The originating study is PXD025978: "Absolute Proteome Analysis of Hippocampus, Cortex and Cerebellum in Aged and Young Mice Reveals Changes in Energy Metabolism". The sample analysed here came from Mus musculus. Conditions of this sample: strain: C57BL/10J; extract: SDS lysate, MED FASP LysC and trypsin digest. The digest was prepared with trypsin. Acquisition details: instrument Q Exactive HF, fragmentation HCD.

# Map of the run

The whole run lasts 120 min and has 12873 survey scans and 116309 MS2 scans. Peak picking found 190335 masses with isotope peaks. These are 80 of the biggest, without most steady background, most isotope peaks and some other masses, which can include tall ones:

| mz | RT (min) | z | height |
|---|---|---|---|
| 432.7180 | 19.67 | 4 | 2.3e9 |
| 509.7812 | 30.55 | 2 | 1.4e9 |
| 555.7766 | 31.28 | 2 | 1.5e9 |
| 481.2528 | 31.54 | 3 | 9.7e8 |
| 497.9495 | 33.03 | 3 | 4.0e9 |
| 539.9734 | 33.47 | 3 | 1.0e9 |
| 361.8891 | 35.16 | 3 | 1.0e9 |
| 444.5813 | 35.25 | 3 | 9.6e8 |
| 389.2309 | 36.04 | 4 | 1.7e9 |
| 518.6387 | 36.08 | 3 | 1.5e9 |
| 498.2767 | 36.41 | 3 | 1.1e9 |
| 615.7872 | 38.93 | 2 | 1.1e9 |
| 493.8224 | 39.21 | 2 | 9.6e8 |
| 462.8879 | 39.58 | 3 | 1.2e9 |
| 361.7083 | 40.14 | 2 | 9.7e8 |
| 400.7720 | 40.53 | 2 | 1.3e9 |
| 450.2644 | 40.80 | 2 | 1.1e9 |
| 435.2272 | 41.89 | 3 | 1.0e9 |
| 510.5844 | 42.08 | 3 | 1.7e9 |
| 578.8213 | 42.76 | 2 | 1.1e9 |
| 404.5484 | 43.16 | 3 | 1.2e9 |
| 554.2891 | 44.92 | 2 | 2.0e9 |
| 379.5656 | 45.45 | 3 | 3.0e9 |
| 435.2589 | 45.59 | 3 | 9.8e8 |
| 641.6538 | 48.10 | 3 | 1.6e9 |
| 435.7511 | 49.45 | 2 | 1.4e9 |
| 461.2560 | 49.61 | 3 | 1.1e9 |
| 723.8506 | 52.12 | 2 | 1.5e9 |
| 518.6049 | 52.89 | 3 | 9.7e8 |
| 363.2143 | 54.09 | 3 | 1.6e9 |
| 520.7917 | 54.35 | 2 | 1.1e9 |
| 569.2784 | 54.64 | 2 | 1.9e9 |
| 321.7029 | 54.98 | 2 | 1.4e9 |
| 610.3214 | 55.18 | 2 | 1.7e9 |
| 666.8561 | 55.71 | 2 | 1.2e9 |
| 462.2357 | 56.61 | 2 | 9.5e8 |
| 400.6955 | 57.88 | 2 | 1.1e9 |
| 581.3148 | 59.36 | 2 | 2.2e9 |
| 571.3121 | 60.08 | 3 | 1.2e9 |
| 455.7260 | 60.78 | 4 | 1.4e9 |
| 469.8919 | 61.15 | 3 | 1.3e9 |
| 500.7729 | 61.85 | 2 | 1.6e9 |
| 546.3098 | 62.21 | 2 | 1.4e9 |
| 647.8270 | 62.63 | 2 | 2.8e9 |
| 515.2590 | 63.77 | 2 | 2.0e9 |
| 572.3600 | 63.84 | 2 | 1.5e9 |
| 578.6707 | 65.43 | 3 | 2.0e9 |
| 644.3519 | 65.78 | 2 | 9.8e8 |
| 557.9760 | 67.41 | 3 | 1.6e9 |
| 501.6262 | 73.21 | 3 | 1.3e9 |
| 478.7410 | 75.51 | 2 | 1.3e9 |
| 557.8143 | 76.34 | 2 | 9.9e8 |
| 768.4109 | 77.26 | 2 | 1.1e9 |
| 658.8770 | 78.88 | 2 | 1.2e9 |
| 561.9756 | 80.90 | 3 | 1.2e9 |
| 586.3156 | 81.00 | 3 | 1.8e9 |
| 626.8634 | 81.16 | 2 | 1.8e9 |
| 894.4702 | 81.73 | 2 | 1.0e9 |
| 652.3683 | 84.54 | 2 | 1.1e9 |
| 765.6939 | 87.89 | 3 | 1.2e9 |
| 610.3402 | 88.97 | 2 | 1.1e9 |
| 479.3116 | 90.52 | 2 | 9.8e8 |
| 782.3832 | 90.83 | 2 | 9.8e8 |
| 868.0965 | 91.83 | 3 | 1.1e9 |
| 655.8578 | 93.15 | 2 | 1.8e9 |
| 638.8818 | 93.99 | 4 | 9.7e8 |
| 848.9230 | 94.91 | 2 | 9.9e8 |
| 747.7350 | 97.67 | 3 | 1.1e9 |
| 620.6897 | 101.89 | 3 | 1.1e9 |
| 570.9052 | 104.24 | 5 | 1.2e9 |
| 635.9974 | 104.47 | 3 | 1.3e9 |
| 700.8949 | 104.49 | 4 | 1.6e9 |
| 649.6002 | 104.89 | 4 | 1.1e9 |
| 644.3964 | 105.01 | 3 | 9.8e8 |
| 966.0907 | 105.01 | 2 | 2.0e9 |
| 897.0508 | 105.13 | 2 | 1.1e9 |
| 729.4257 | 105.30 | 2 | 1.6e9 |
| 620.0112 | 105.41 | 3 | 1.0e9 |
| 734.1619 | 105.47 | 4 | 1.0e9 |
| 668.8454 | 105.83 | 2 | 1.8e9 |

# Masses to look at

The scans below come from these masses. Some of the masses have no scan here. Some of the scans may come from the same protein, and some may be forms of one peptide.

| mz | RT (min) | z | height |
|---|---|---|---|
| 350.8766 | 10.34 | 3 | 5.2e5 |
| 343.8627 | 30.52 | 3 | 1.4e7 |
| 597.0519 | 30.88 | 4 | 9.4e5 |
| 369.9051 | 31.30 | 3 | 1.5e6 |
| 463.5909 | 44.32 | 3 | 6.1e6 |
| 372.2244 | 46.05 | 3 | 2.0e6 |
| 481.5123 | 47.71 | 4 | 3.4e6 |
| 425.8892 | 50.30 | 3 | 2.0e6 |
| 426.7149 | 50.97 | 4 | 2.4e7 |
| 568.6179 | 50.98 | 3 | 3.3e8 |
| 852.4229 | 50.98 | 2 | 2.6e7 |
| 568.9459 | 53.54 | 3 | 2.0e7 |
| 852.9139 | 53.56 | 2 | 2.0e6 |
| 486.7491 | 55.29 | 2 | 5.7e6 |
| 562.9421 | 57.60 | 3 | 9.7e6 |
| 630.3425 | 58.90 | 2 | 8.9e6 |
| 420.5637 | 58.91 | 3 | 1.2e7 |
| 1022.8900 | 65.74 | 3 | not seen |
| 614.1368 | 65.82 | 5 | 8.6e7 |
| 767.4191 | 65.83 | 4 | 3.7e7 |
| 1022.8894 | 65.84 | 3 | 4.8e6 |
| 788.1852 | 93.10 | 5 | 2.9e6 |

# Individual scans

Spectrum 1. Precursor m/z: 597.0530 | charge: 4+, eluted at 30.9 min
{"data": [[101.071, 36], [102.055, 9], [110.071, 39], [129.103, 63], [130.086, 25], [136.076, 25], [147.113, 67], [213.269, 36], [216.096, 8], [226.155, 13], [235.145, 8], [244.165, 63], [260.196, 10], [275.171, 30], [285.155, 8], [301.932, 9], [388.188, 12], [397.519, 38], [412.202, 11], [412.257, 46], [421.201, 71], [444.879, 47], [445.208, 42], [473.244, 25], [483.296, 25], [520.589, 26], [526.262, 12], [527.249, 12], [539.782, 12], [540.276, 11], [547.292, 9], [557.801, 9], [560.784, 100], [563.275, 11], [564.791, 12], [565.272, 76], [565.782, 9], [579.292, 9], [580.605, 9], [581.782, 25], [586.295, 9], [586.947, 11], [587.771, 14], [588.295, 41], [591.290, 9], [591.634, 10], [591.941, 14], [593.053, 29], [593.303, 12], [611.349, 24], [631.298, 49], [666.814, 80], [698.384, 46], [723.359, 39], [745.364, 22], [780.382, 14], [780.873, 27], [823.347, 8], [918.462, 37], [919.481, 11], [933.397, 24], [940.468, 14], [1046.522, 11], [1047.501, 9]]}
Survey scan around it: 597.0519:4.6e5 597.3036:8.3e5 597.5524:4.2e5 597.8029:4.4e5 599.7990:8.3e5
Leading candidate: ERQSPFHGNHAAINQSQAPAPK
Confidence in the match: high
Also possible: none
Fragment assignments: 101.071 = Q immonium, 102.055 = a1, 110.071 = H immonium, 129.103 = y1-H2O, 130.086 = y1-NH3, 147.113 = y1, 226.155 = y2-H2O, 244.165 = y2, 397.519 = b10+++, 412.257 = y4, 421.201 = b11+++, 444.879 = b12+++, 483.296 = y5, 520.589 = b14+++, 527.249 = b9++, 563.275 = b15+++, 564.791 = y21++++, 611.349 = y6, 631.298 = b11++, 666.814 = b12++, 698.384 = y7, 723.359 = b13++, 745.364 = b6, 780.382 = b14++

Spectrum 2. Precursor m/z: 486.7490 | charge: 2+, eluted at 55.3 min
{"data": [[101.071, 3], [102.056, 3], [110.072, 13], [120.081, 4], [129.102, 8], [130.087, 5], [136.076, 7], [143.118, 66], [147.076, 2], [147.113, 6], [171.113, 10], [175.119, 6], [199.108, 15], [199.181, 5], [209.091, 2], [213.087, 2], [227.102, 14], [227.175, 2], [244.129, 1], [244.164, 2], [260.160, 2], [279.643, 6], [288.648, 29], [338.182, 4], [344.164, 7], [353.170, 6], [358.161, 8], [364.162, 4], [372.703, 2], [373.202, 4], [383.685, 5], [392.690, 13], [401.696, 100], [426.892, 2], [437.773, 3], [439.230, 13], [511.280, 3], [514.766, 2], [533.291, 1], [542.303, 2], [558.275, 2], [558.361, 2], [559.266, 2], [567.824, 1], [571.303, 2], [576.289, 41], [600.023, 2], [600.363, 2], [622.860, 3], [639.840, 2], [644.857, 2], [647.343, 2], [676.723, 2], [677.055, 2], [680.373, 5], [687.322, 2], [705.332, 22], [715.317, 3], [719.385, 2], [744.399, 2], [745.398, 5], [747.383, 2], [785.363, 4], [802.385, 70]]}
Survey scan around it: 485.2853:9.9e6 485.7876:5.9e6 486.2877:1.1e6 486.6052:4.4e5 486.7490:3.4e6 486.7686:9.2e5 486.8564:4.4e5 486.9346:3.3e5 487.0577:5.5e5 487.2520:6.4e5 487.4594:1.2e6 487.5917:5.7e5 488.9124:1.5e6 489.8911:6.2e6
Leading candidate: GIPEHTYR
Confidence in the match: high
Also possible: none
Fragment assignments: 102.056 = E immonium, 110.072 = H immonium, 136.076 = Y immonium, 143.118 = a2, 171.113 = b2, 175.119 = y1, 199.108 = PE-CO internal, 209.091 = PE-H2O internal, 227.102 = PE internal, 279.643 = y4-H2O++, 288.648 = y4++, 338.182 = y2, 344.164 = y5-H2O++, 353.170 = y5++, 364.162 = PEH internal, 392.690 = y6-H2O++, 401.696 = y6++, 439.230 = y3, 558.275 = y4-H2O, 559.266 = y4-NH3, 576.289 = y4, 687.322 = y5-H2O, 705.332 = y5, 785.363 = y6-NH3, 802.385 = y6

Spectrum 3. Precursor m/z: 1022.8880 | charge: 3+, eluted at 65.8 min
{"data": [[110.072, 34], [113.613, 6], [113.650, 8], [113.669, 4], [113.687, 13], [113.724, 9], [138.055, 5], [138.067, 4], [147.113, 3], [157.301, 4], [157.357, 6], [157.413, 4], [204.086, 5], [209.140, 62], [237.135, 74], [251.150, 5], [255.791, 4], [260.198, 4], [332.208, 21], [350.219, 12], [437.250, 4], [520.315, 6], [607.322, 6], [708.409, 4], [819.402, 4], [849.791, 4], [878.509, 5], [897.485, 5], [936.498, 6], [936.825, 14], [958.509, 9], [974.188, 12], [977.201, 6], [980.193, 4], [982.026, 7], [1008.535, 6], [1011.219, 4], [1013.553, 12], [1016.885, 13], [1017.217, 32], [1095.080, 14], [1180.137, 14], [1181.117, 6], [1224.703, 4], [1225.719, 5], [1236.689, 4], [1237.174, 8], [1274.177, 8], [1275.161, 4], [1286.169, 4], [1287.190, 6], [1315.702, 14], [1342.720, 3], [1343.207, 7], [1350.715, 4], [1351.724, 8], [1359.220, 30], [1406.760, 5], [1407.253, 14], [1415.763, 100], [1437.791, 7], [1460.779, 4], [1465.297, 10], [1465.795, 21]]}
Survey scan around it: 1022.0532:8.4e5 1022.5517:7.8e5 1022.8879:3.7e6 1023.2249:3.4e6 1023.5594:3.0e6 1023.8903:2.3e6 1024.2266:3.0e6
Leading candidate: HVLSGTLGIPEHTYRSRVTLSNQPYIK
Confidence in the match: high
Also possible: none
Fragment assignments: 110.072 = H immonium, 147.113 = y1, 209.140 = a2, 237.135 = b2, 260.198 = y2, 332.208 = b3-H2O, 350.219 = b3, 437.250 = b4, 520.315 = y4, 708.409 = b7, 878.509 = b9, 977.201 = y26+++, 982.026 = y16++, 1016.885 = precursor-H2O+++, 1017.217 = precursor-NH3+++, 1095.080 = y18++, 1180.137 = y20++, 1236.689 = y21++, 1274.177 = b23++, 1287.190 = y22++, 1315.702 = y23++, 1342.720 = b13, 1350.715 = y24-NH3++, 1359.220 = y24++, 1406.760 = y25-H2O++, 1407.253 = y25-NH3++, 1415.763 = y25++, 1460.779 = b26++, 1465.297 = y26++, 1465.795 = y26++ isotope

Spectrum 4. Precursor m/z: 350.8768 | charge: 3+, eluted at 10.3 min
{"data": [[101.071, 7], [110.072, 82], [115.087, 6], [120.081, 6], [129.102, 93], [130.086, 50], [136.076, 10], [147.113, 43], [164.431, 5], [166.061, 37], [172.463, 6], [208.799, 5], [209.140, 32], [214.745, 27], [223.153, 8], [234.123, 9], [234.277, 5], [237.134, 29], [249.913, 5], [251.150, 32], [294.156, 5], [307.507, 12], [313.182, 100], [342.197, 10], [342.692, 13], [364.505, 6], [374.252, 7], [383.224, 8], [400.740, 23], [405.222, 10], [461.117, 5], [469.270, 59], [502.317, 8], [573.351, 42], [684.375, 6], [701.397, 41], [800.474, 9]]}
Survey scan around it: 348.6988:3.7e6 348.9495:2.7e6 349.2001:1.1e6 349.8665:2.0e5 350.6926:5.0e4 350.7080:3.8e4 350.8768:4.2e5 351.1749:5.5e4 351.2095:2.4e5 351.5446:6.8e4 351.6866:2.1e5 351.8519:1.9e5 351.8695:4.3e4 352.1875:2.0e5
Leading candidate: IHVQAQRAK
Confidence in the match: high
Also possible: none
Fragment assignments: 101.071 = Q immonium, 110.072 = H immonium, 129.102 = y1-H2O, 130.086 = y1-NH3, 147.113 = y1, 209.140 = HV-CO internal, 223.153 = a2, 237.134 = HV internal, 251.150 = b2, 313.182 = y8+++, 342.692 = y6-NH3++, 374.252 = y3, 400.740 = y7++, 469.270 = y8++, 573.351 = y5, 684.375 = y6-NH3, 800.474 = y7

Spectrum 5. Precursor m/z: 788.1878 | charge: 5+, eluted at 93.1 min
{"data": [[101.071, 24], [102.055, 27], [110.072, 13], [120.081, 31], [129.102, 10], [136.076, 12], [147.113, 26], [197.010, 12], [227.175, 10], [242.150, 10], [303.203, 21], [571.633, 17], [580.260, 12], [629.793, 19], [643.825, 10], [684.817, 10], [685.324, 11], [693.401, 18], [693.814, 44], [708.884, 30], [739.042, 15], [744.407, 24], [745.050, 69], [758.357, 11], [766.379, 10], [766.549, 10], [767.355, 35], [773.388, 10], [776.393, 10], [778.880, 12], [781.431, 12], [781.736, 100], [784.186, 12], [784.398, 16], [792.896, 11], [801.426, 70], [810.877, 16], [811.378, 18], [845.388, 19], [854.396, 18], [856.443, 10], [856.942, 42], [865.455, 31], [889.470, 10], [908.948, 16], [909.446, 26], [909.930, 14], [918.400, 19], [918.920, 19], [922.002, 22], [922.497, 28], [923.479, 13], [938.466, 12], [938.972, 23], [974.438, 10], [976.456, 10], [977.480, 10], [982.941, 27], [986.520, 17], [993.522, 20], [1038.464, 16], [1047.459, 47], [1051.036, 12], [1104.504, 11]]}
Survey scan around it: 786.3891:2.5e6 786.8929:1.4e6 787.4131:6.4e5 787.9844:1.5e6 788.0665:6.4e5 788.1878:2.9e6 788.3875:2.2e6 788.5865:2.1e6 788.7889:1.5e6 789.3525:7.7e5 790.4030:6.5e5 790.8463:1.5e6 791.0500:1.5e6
Leading candidate: ETGFHRGMGWVQFSSQEELQNALQQEHHIIDGVK as its M+1 isotope
Confidence in the match: fairly high
Also possible: none
Fragment assignments: 101.071 = Q immonium, 102.055 = a1, 110.072 = H immonium, 120.081 = F immonium, 129.102 = y1-H2O, 147.113 = y1, 227.175 = II internal, 242.150 = LQ internal, 303.203 = y3, 580.260 = b10++, 629.793 = b11++, 643.825 = y11-NH3++, 684.817 = b12-H2O++, 685.324 = b12-H2O++ isotope, 693.814 = b12++, 708.884 = y12++, 744.407 = y13++, 758.357 = b13-H2O++, 767.355 = b13++, 801.426 = y14++, 810.877 = b14++, 811.378 = b14++ isotope, 845.388 = b15-H2O++, 854.396 = b15++, 856.443 = y15-H2O++, 856.942 = y15-NH3++, 865.455 = y15++, 922.002 = y16++, 922.497 = y16++ isotope, 974.438 = b17-NH3++, 982.941 = b17++, 986.520 = y17++, 1038.464 = b18-H2O++, 1047.459 = b18++, 1051.036 = y18++

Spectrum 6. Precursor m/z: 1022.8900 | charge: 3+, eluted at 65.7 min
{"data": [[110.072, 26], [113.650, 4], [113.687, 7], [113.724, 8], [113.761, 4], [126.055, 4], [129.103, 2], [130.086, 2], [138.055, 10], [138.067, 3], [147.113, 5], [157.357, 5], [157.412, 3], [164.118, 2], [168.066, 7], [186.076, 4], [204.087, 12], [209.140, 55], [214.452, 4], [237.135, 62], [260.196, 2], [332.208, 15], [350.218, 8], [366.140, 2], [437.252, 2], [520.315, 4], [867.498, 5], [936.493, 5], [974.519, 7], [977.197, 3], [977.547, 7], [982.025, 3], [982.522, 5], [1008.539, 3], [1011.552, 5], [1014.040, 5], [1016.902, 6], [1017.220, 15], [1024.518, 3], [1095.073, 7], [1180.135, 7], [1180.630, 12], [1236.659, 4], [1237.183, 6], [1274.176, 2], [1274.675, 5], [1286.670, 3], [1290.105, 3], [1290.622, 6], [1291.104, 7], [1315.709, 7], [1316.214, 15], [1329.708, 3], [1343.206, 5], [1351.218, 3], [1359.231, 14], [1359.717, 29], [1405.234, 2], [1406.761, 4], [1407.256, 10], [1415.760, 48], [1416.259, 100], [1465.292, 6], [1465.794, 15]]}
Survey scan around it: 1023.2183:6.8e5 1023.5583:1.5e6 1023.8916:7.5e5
The same precursor as scan 3 and at about the same time. The peaks in common include scan 3's y16++, y18++, y20++, y23++, y24++, y25++, y26++ and y26+++.
Leading candidate: HVLSGTLGIPEHTYRSRVTLSNQPYIK
Confidence in the match: fairly high
Also possible: none
Fragment assignments: 110.072 = H immonium, 129.103 = y1-H2O, 130.086 = y1-NH3, 147.113 = y1, 209.140 = a2, 237.135 = b2, 260.196 = y2, 332.208 = b3-H2O, 350.218 = b3, 437.252 = b4, 520.315 = y4, 977.197 = y26+++, 982.025 = y16++, 982.522 = y16++ isotope, 1016.902 = precursor-H2O+++, 1017.220 = precursor-NH3+++, 1095.073 = y18++, 1180.135 = y20++, 1180.630 = y20++ isotope, 1236.659 = y21++, 1274.176 = b23++, 1274.675 = b23++ isotope, 1315.709 = y23++, 1316.214 = y23++ isotope, 1359.231 = y24++, 1406.761 = y25-H2O++, 1407.256 = y25-NH3++, 1415.760 = y25++, 1416.259 = y25++ isotope, 1465.292 = y26++, 1465.794 = y26++ isotope

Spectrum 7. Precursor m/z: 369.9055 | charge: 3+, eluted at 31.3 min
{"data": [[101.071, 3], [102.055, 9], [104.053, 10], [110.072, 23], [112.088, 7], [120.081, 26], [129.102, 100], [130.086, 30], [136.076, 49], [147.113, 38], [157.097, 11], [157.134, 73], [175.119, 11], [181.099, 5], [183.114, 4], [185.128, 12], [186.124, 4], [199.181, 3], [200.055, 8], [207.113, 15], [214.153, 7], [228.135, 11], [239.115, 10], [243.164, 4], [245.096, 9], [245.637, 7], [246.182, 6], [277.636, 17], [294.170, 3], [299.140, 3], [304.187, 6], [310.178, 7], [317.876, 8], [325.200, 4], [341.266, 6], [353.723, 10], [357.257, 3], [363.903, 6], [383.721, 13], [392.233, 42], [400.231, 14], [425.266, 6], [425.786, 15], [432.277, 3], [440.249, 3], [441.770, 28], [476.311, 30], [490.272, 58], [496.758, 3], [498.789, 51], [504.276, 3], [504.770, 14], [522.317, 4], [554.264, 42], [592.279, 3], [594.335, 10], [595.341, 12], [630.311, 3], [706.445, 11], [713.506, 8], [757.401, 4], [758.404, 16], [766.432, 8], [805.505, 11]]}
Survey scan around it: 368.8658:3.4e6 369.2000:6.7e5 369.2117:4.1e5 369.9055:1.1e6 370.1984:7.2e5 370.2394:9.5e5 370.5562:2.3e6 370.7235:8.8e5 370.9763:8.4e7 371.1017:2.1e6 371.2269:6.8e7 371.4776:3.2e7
Leading candidate: GVTHIRVVVK
Confidence in the match: high
Also possible: none
Fragment assignments: 110.072 = H immonium, 112.088 = R-NH3 immonium, 129.102 = a2, 130.086 = y1-NH3, 147.113 = y1, 157.097 = b2, 214.153 = y4-NH3++, 246.182 = y2, 317.876 = y8+++, 357.257 = y6++, 363.903 = precursor-H2O+++, 425.786 = y7++, 476.311 = y8++, 713.506 = y6

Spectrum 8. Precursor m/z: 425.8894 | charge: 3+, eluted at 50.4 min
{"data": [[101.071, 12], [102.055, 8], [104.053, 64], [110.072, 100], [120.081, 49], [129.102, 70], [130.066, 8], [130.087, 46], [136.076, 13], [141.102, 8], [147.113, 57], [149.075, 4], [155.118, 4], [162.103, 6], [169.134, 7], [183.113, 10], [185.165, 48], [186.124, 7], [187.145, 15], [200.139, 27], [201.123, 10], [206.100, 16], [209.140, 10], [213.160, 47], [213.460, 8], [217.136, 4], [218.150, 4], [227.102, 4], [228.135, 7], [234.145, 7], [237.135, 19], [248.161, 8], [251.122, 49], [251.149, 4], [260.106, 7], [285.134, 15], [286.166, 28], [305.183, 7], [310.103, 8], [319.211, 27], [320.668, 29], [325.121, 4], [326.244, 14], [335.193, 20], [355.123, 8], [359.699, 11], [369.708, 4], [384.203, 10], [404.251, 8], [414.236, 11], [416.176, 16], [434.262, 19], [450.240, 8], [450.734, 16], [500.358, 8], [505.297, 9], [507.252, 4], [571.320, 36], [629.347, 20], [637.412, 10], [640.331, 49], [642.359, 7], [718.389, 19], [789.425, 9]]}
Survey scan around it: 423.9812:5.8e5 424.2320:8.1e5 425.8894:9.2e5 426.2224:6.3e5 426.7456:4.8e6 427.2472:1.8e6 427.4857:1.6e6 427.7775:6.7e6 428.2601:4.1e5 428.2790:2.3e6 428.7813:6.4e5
Leading candidate: NLMQFHTVGTK
Confidence in the match: high
Also possible: none
Fragment assignments: 101.071 = Q immonium, 104.053 = M immonium, 110.072 = H immonium, 120.081 = F immonium, 129.102 = y1-H2O, 130.087 = y1-NH3, 147.113 = y1, 200.139 = a2, 228.135 = b2, 248.161 = y2, 305.183 = y3, 404.251 = y4, 450.240 = y8-H2O++, 450.734 = y8-NH3++, 505.297 = y5, 642.359 = y6, 789.425 = y7

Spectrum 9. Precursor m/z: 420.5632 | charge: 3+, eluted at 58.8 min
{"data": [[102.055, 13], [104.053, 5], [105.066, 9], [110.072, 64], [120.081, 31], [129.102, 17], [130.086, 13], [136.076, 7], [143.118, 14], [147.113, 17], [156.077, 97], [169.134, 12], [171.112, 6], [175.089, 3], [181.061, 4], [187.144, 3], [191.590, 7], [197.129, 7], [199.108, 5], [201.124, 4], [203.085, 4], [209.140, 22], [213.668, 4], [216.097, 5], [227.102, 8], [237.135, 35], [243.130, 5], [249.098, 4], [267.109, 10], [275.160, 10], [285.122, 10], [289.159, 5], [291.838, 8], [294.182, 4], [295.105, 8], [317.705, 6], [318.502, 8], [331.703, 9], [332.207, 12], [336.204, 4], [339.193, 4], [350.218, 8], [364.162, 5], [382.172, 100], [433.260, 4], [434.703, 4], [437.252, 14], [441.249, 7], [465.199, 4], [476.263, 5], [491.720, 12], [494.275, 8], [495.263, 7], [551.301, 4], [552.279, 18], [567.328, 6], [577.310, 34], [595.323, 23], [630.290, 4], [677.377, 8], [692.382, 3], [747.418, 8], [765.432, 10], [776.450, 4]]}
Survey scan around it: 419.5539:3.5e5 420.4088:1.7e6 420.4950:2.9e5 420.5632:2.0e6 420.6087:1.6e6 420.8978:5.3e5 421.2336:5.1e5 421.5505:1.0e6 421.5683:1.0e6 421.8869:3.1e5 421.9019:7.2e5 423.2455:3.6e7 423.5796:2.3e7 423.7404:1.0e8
Relative to scan 3, this peptide measures about 1806.97 Da lighter. The peaks in common include scan 3's b2, b3 and b4. Shifted by that mass, divided by the ion's charge: scan 3's y18++ to 191.590 (y3++ here).
Leading candidate: HVLSGTLGIPEH
Confidence in the match: high
Also possible: none
Fragment assignments: 102.055 = E immonium, 110.072 = H immonium, 143.118 = LG-CO internal, 156.077 = y1, 171.112 = LG internal, 191.590 = y3++, 199.108 = PE-CO internal, 201.124 = LS internal, 209.140 = a2, 227.102 = PE internal, 237.135 = b2, 267.109 = y2-H2O, 285.122 = y2, 289.159 = b6-H2O++, 332.207 = b3-H2O, 350.218 = b3, 364.162 = y3-H2O, 382.172 = y3, 437.252 = b4, 476.263 = b5-H2O, 494.275 = b5, 495.263 = y4, 552.279 = y5, 567.328 = a6, 577.310 = b6-H2O, 595.323 = b6, 747.418 = b8-H2O, 765.432 = b8

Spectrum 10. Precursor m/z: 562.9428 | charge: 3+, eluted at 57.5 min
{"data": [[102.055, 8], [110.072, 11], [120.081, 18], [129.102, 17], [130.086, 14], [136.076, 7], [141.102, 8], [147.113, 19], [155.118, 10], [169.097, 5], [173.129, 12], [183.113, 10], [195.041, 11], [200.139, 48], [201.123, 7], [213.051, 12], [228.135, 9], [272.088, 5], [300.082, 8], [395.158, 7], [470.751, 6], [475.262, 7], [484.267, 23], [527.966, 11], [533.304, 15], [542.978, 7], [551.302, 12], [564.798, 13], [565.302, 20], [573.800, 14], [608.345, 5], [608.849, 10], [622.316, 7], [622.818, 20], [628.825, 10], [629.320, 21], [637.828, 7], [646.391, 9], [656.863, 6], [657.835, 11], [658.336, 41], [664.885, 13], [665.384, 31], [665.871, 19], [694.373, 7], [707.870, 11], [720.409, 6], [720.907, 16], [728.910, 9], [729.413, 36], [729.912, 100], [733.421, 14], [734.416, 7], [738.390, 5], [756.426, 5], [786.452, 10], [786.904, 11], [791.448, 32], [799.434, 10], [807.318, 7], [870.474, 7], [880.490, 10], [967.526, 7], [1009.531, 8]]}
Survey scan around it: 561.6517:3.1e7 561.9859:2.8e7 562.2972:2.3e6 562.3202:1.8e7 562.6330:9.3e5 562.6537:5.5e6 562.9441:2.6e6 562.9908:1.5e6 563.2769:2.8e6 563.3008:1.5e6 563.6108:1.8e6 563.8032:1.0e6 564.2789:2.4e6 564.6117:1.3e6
Leading candidate: DN[Ammonia-loss]SIQHEFSLTREK
Confidence in the match: medium
Also possible: none
Fragment assignments: 102.055 = E immonium, 110.072 = H immonium, 120.081 = F immonium, 129.102 = y1-H2O, 130.086 = y1-NH3, 147.113 = y1, 195.041 = b2-H2O, 213.051 = b2, 272.088 = a3, 300.082 = b3, 395.158 = b4-H2O, 533.304 = y4, 564.798 = y9-H2O++, 573.800 = y9++, 628.825 = y10-H2O++, 629.320 = y10-NH3++, 637.828 = y10++, 646.391 = y5, 694.373 = y11++, 733.421 = y6, 880.490 = y7, 1009.531 = y8

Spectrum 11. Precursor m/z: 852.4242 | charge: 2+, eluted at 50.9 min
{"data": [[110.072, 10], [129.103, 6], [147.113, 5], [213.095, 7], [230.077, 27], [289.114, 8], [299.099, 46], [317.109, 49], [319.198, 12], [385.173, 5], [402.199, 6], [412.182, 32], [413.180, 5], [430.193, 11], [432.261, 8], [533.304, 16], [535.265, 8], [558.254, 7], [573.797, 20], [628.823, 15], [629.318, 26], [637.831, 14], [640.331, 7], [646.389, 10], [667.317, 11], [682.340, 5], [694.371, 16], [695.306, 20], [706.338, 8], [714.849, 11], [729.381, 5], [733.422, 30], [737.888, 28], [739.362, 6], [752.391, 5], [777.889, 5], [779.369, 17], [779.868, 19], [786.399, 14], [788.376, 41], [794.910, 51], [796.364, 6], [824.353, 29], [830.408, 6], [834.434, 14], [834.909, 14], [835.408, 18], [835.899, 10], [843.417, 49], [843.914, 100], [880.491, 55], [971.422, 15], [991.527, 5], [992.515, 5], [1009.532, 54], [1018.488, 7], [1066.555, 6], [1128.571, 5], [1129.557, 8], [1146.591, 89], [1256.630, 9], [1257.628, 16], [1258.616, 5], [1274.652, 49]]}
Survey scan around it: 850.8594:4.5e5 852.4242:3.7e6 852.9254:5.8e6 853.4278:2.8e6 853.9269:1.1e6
Leading candidate: DNSIQHEFSLTREK
Confidence in the match: high
Also possible: none
Fragment assignments: 110.072 = H immonium, 129.103 = y1-H2O, 147.113 = y1, 230.077 = b2, 289.114 = a3, 299.099 = b3-H2O, 317.109 = b3, 402.199 = a4, 412.182 = b4-H2O, 430.193 = b4, 432.261 = y3, 533.304 = y4, 558.254 = b5, 573.797 = y9++, 628.823 = y10-H2O++, 629.318 = y10-NH3++, 637.831 = y10++, 646.389 = y5, 667.317 = a6, 694.371 = y11++, 695.306 = b6, 706.338 = b12-NH3++, 714.849 = b12++, 729.381 = y12-NH3++, 733.422 = y6, 737.888 = y12++, 779.369 = b13++, 779.868 = b13++ isotope, 786.399 = y13-NH3++, 794.910 = y13++, 796.364 = a7, 824.353 = b7, 843.417 = precursor-H2O++, 843.914 = precursor-NH3++, 880.491 = y7, 971.422 = b8, 991.527 = y8-H2O, 992.515 = y8-NH3, 1009.532 = y8, 1128.571 = y9-H2O, 1129.557 = y9-NH3, 1146.591 = y9, 1256.630 = y10-H2O, 1257.628 = y10-NH3, 1274.652 = y10

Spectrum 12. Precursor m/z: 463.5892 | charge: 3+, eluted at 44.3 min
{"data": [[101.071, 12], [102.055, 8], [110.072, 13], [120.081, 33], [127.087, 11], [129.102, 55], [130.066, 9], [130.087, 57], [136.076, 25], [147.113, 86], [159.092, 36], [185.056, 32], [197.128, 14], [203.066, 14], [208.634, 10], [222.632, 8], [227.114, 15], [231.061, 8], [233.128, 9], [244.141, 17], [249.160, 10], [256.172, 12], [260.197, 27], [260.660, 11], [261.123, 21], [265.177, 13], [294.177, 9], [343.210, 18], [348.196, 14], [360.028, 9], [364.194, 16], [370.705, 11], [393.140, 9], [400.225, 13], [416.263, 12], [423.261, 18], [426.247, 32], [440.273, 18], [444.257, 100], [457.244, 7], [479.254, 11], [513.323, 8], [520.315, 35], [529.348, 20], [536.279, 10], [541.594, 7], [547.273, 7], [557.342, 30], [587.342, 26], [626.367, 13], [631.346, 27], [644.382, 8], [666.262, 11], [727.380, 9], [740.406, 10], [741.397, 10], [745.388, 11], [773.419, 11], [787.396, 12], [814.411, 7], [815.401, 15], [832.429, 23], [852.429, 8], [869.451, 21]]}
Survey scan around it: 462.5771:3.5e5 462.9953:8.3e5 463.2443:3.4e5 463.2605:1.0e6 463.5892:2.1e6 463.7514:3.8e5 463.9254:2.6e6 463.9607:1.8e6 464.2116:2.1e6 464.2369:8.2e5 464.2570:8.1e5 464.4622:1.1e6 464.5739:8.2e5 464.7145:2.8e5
Relative to scan 3, the neutral mass is about 1677.90 Da lighter. Shared peaks include that scan's y1, y2 and y4.
Leading candidate: SRVTLSN[Ammonia-loss]QPYIK
Confidence in the match: medium
Also possible: SRVTLSNQ[Ammonia-loss]PYIK (very low)
Fragment assignments (best match): 101.071 = Q immonium, 129.102 = y1-H2O, 130.087 = y1-NH3, 136.076 = Y immonium, 147.113 = y1, 185.056 = SN[Ammonia-loss] internal, 222.632 = b4++, 227.114 = b2-NH3, 233.128 = PY-CO internal, 244.141 = b2, 260.197 = y2, 260.660 = y4++, 261.123 = PY internal, 343.210 = b3, 416.263 = a4, 423.261 = y3, 426.247 = b4-H2O, 444.257 = b4, 520.315 = y4, 529.348 = a5, 557.342 = b5, 626.367 = b6-H2O, 631.346 = y5-NH3, 644.382 = b6, 741.397 = b7, 745.388 = y6, 814.411 = y7-H2O, 815.401 = y7-NH3, 832.429 = y7, 852.429 = b8-NH3, 869.451 = b8

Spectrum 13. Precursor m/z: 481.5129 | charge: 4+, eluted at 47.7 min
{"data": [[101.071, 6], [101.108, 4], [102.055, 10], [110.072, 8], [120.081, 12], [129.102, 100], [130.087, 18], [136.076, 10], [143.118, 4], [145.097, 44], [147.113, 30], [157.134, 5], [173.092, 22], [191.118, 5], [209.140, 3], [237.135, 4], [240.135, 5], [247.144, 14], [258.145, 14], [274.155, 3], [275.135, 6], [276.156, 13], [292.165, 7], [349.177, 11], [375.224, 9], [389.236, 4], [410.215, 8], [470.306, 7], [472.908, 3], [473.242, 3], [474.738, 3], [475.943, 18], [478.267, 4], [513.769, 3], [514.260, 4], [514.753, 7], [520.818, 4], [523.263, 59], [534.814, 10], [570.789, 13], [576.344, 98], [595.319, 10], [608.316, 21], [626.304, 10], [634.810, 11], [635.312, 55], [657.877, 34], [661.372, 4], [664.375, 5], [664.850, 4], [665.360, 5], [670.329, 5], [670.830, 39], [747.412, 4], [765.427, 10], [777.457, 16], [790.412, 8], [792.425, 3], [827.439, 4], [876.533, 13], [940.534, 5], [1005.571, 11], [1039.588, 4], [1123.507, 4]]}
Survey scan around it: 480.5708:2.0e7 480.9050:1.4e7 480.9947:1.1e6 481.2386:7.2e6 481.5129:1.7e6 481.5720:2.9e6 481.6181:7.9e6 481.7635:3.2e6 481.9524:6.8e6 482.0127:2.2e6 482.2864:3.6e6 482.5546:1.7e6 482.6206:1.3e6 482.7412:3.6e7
Relative to scan 9, this peptide measures about 663.35 Da heavier. Shared peaks include that scan's b2, b6 and b8. Moved by the same mass, divided by the ion's charge: scan 9's y3++ to 523.263 (y8++ here).
Leading candidate: HVLSGTLGIPEHTYRSR
Confidence in the match: fairly high
Also possible: none
Fragment assignments: 102.055 = E immonium, 110.072 = H immonium, 136.076 = Y immonium, 209.140 = a2, 237.135 = b2, 349.177 = y8+++, 410.215 = y6++, 474.738 = y7++, 514.260 = y8-H2O++, 514.753 = y8-NH3++, 523.263 = y8++, 595.319 = b6, 608.316 = y10++, 747.412 = b8-H2O, 765.427 = b8

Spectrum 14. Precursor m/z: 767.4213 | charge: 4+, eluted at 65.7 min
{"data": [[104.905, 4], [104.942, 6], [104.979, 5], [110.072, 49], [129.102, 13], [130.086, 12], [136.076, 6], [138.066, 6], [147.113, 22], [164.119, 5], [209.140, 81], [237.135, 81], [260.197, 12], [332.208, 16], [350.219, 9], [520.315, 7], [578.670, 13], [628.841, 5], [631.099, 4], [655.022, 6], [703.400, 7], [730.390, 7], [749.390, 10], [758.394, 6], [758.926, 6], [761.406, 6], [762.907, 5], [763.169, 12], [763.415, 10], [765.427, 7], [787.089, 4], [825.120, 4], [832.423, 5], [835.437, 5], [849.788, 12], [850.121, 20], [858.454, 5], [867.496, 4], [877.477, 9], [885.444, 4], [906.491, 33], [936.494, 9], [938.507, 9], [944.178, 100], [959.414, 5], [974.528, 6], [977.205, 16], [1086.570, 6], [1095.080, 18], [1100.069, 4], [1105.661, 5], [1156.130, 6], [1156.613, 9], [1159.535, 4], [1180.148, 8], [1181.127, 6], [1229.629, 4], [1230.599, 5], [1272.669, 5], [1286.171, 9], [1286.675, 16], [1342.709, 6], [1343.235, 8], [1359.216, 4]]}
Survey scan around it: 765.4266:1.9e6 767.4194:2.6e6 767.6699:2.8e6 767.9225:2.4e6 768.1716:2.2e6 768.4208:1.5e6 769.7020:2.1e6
The same neutral mass as scan 6, at another charge and at about the same time. Shared peaks include that scan's b3, y1, y2, y4, y18++, y20++, y24++ and y26+++.
Leading candidate: HVLSGTLGIPEHTYRSRVTLSNQPYIK
Confidence in the match: high
Also possible: none
Fragment assignments: 110.072 = H immonium, 129.102 = y1-H2O, 130.086 = y1-NH3, 136.076 = Y immonium, 147.113 = y1, 209.140 = a2, 237.135 = b2, 260.197 = y2, 332.208 = b3-H2O, 350.219 = b3, 520.315 = y4, 655.022 = y16+++, 703.400 = y12++, 730.390 = y18+++, 762.907 = precursor-H2O++++, 763.169 = precursor-NH3++++, 763.415 = precursor-NH3++++ isotope, 765.427 = b8, 787.089 = y20+++, 832.423 = y7-NH3, 849.788 = b23+++, 850.121 = b23+++ isotope, 877.477 = y23+++, 906.491 = y24+++, 936.494 = b25+++, 944.178 = y25+++, 977.205 = y26+++, 1086.570 = y18-NH3++, 1095.080 = y18++, 1180.148 = y20++, 1342.709 = b13, 1359.216 = y24++

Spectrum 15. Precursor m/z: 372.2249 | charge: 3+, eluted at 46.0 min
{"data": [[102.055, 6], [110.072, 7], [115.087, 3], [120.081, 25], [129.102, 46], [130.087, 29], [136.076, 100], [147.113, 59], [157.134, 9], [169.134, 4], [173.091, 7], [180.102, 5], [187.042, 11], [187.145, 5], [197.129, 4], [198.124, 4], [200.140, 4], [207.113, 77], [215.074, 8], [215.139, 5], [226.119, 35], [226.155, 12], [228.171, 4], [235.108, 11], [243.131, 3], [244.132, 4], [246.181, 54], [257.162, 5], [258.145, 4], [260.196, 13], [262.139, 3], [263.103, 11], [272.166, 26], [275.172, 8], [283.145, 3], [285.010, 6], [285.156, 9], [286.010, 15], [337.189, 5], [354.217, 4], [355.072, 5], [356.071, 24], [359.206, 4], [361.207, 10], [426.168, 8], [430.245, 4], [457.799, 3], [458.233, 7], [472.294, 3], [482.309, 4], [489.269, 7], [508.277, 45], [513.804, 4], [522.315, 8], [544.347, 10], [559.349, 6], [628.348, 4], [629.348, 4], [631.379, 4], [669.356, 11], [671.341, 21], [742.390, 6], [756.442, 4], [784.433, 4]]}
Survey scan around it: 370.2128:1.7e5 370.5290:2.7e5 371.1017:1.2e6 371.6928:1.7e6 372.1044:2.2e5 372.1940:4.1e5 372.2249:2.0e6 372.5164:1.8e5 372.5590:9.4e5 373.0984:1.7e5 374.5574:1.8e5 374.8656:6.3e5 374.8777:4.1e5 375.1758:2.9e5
Leading candidate: AERTLGNILK
Confidence in the match: high
Also possible: none
Fragment assignments: 102.055 = E immonium, 129.102 = y1-H2O, 130.087 = y1-NH3, 147.113 = y1, 173.091 = a2, 187.145 = y3++, 260.196 = y2, 430.245 = a4, 457.799 = y8++, 458.233 = b4, 513.804 = y9-NH3++, 522.315 = y9++, 544.347 = y5, 628.348 = b6, 742.390 = b7

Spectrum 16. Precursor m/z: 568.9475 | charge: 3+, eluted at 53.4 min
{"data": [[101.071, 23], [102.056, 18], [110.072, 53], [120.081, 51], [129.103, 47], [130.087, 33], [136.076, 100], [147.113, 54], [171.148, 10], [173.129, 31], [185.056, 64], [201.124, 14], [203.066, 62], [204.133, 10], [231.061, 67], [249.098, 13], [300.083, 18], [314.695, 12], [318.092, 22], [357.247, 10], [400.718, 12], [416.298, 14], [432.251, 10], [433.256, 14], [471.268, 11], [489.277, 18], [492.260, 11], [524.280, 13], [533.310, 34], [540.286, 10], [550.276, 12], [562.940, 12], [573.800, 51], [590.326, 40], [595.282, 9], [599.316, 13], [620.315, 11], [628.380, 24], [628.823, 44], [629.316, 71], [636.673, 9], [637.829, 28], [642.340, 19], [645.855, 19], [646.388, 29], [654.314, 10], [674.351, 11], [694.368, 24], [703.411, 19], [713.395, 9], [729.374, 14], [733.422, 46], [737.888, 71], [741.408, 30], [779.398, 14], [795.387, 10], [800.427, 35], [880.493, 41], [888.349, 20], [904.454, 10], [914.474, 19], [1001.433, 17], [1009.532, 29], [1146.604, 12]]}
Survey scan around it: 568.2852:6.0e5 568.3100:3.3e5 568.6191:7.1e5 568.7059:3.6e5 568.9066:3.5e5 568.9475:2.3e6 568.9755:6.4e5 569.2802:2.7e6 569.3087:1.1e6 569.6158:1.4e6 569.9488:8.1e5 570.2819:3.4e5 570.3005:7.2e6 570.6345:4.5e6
Compared with scan 11, the neutral mass is about 0.99 Da heavier. The peaks in common include scan 11's y6, y7, y8, y9, y9++, y10++, y11++ and y12++. Shifted by that mass: that scan's b2 to 231.061, b3 to 318.092.
Leading candidate: DN[Deamidated]SIQHEFSLTREK
Confidence in the match: high
Also possible: none
Fragment assignments: 101.071 = Q immonium, 102.056 = E immonium, 110.072 = H immonium, 120.081 = F immonium, 129.103 = y1-H2O, 130.087 = y1-NH3, 147.113 = y1, 173.129 = SI-CO internal, 201.124 = SI internal, 203.066 = a2, 231.061 = b2, 300.083 = b3-H2O, 314.695 = y5-H2O++, 318.092 = b3, 432.251 = y3, 492.260 = y12+++, 533.310 = y4, 562.940 = precursor-H2O+++, 573.800 = y9++, 628.380 = y5-H2O, 628.823 = y10-H2O++, 629.316 = y10-NH3++, 637.829 = y10++, 646.388 = y5, 694.368 = y11++, 729.374 = y12-NH3++, 733.422 = y6, 737.888 = y12++, 880.493 = y7, 1009.532 = y8, 1146.604 = y9

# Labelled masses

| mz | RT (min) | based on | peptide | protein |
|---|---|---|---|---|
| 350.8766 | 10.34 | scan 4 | IHVQAQRAK | Slirp |
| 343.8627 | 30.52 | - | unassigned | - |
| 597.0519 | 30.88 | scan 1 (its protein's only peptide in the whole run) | ERQSPFHGNHAAINQSQAPAPK | Fam117b (rests on one peptide) |
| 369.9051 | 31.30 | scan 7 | GVTHIRVVVK | Mrps11 |
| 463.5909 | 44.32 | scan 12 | SRVTLSN[Ammonia-loss]QPYIK (uncertain) | Thy1, if the peptide is right |
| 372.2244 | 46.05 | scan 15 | AERTLGNILK | Kcnab3 |
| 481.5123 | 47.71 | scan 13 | HVLSGTLGIPEHTYRSR | Thy1 |
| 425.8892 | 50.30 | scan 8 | NLMQFHTVGTK | Dhx30 |
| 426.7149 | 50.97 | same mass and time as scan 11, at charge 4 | DNSIQHEFSLTREK | Thy1 |
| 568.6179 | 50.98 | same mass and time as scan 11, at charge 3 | DNSIQHEFSLTREK | Thy1 |
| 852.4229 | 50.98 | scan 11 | DNSIQHEFSLTREK | Thy1 |
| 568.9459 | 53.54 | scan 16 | DN[Deamidated]SIQHEFSLTREK | Thy1 |
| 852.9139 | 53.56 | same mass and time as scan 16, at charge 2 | DN[Deamidated]SIQHEFSLTREK | Thy1 |
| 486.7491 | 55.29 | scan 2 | GIPEHTYR | Thy1 |
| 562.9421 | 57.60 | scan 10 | DN[Ammonia-loss]SIQHEFSLTREK (uncertain) | Thy1, if the peptide is right |
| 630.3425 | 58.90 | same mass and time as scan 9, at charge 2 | HVLSGTLGIPEH | Thy1 |
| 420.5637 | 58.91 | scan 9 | HVLSGTLGIPEH | Thy1 |
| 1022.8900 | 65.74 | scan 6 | HVLSGTLGIPEHTYRSRVTLSNQPYIK | Thy1 |
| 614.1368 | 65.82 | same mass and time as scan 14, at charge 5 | HVLSGTLGIPEHTYRSRVTLSNQPYIK | Thy1 |
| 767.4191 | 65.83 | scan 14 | HVLSGTLGIPEHTYRSRVTLSNQPYIK | Thy1 |
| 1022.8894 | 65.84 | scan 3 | HVLSGTLGIPEHTYRSRVTLSNQPYIK | Thy1 |
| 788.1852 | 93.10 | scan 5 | ETGFHRGMGWVQFSSQEELQNALQQEHHIIDGVK as its M+1 isotope | Slirp |

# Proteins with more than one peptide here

- Scans 2, 3, 6, 9, 11, 13, 14 and 16: 5 peptides of Thy-1 membrane glycoprotein (Thy1, P01831). These scans cover residues 46-59 and 62-88 of its 162 residues. Scans 10 and 12 may belong here too.
- Scans 4 and 5: 2 peptides of SRA stem-loop-interacting RNA-binding protein, mitochondrial (Slirp, Q9D8T7). These scans cover residues 55-97 of its 112 residues.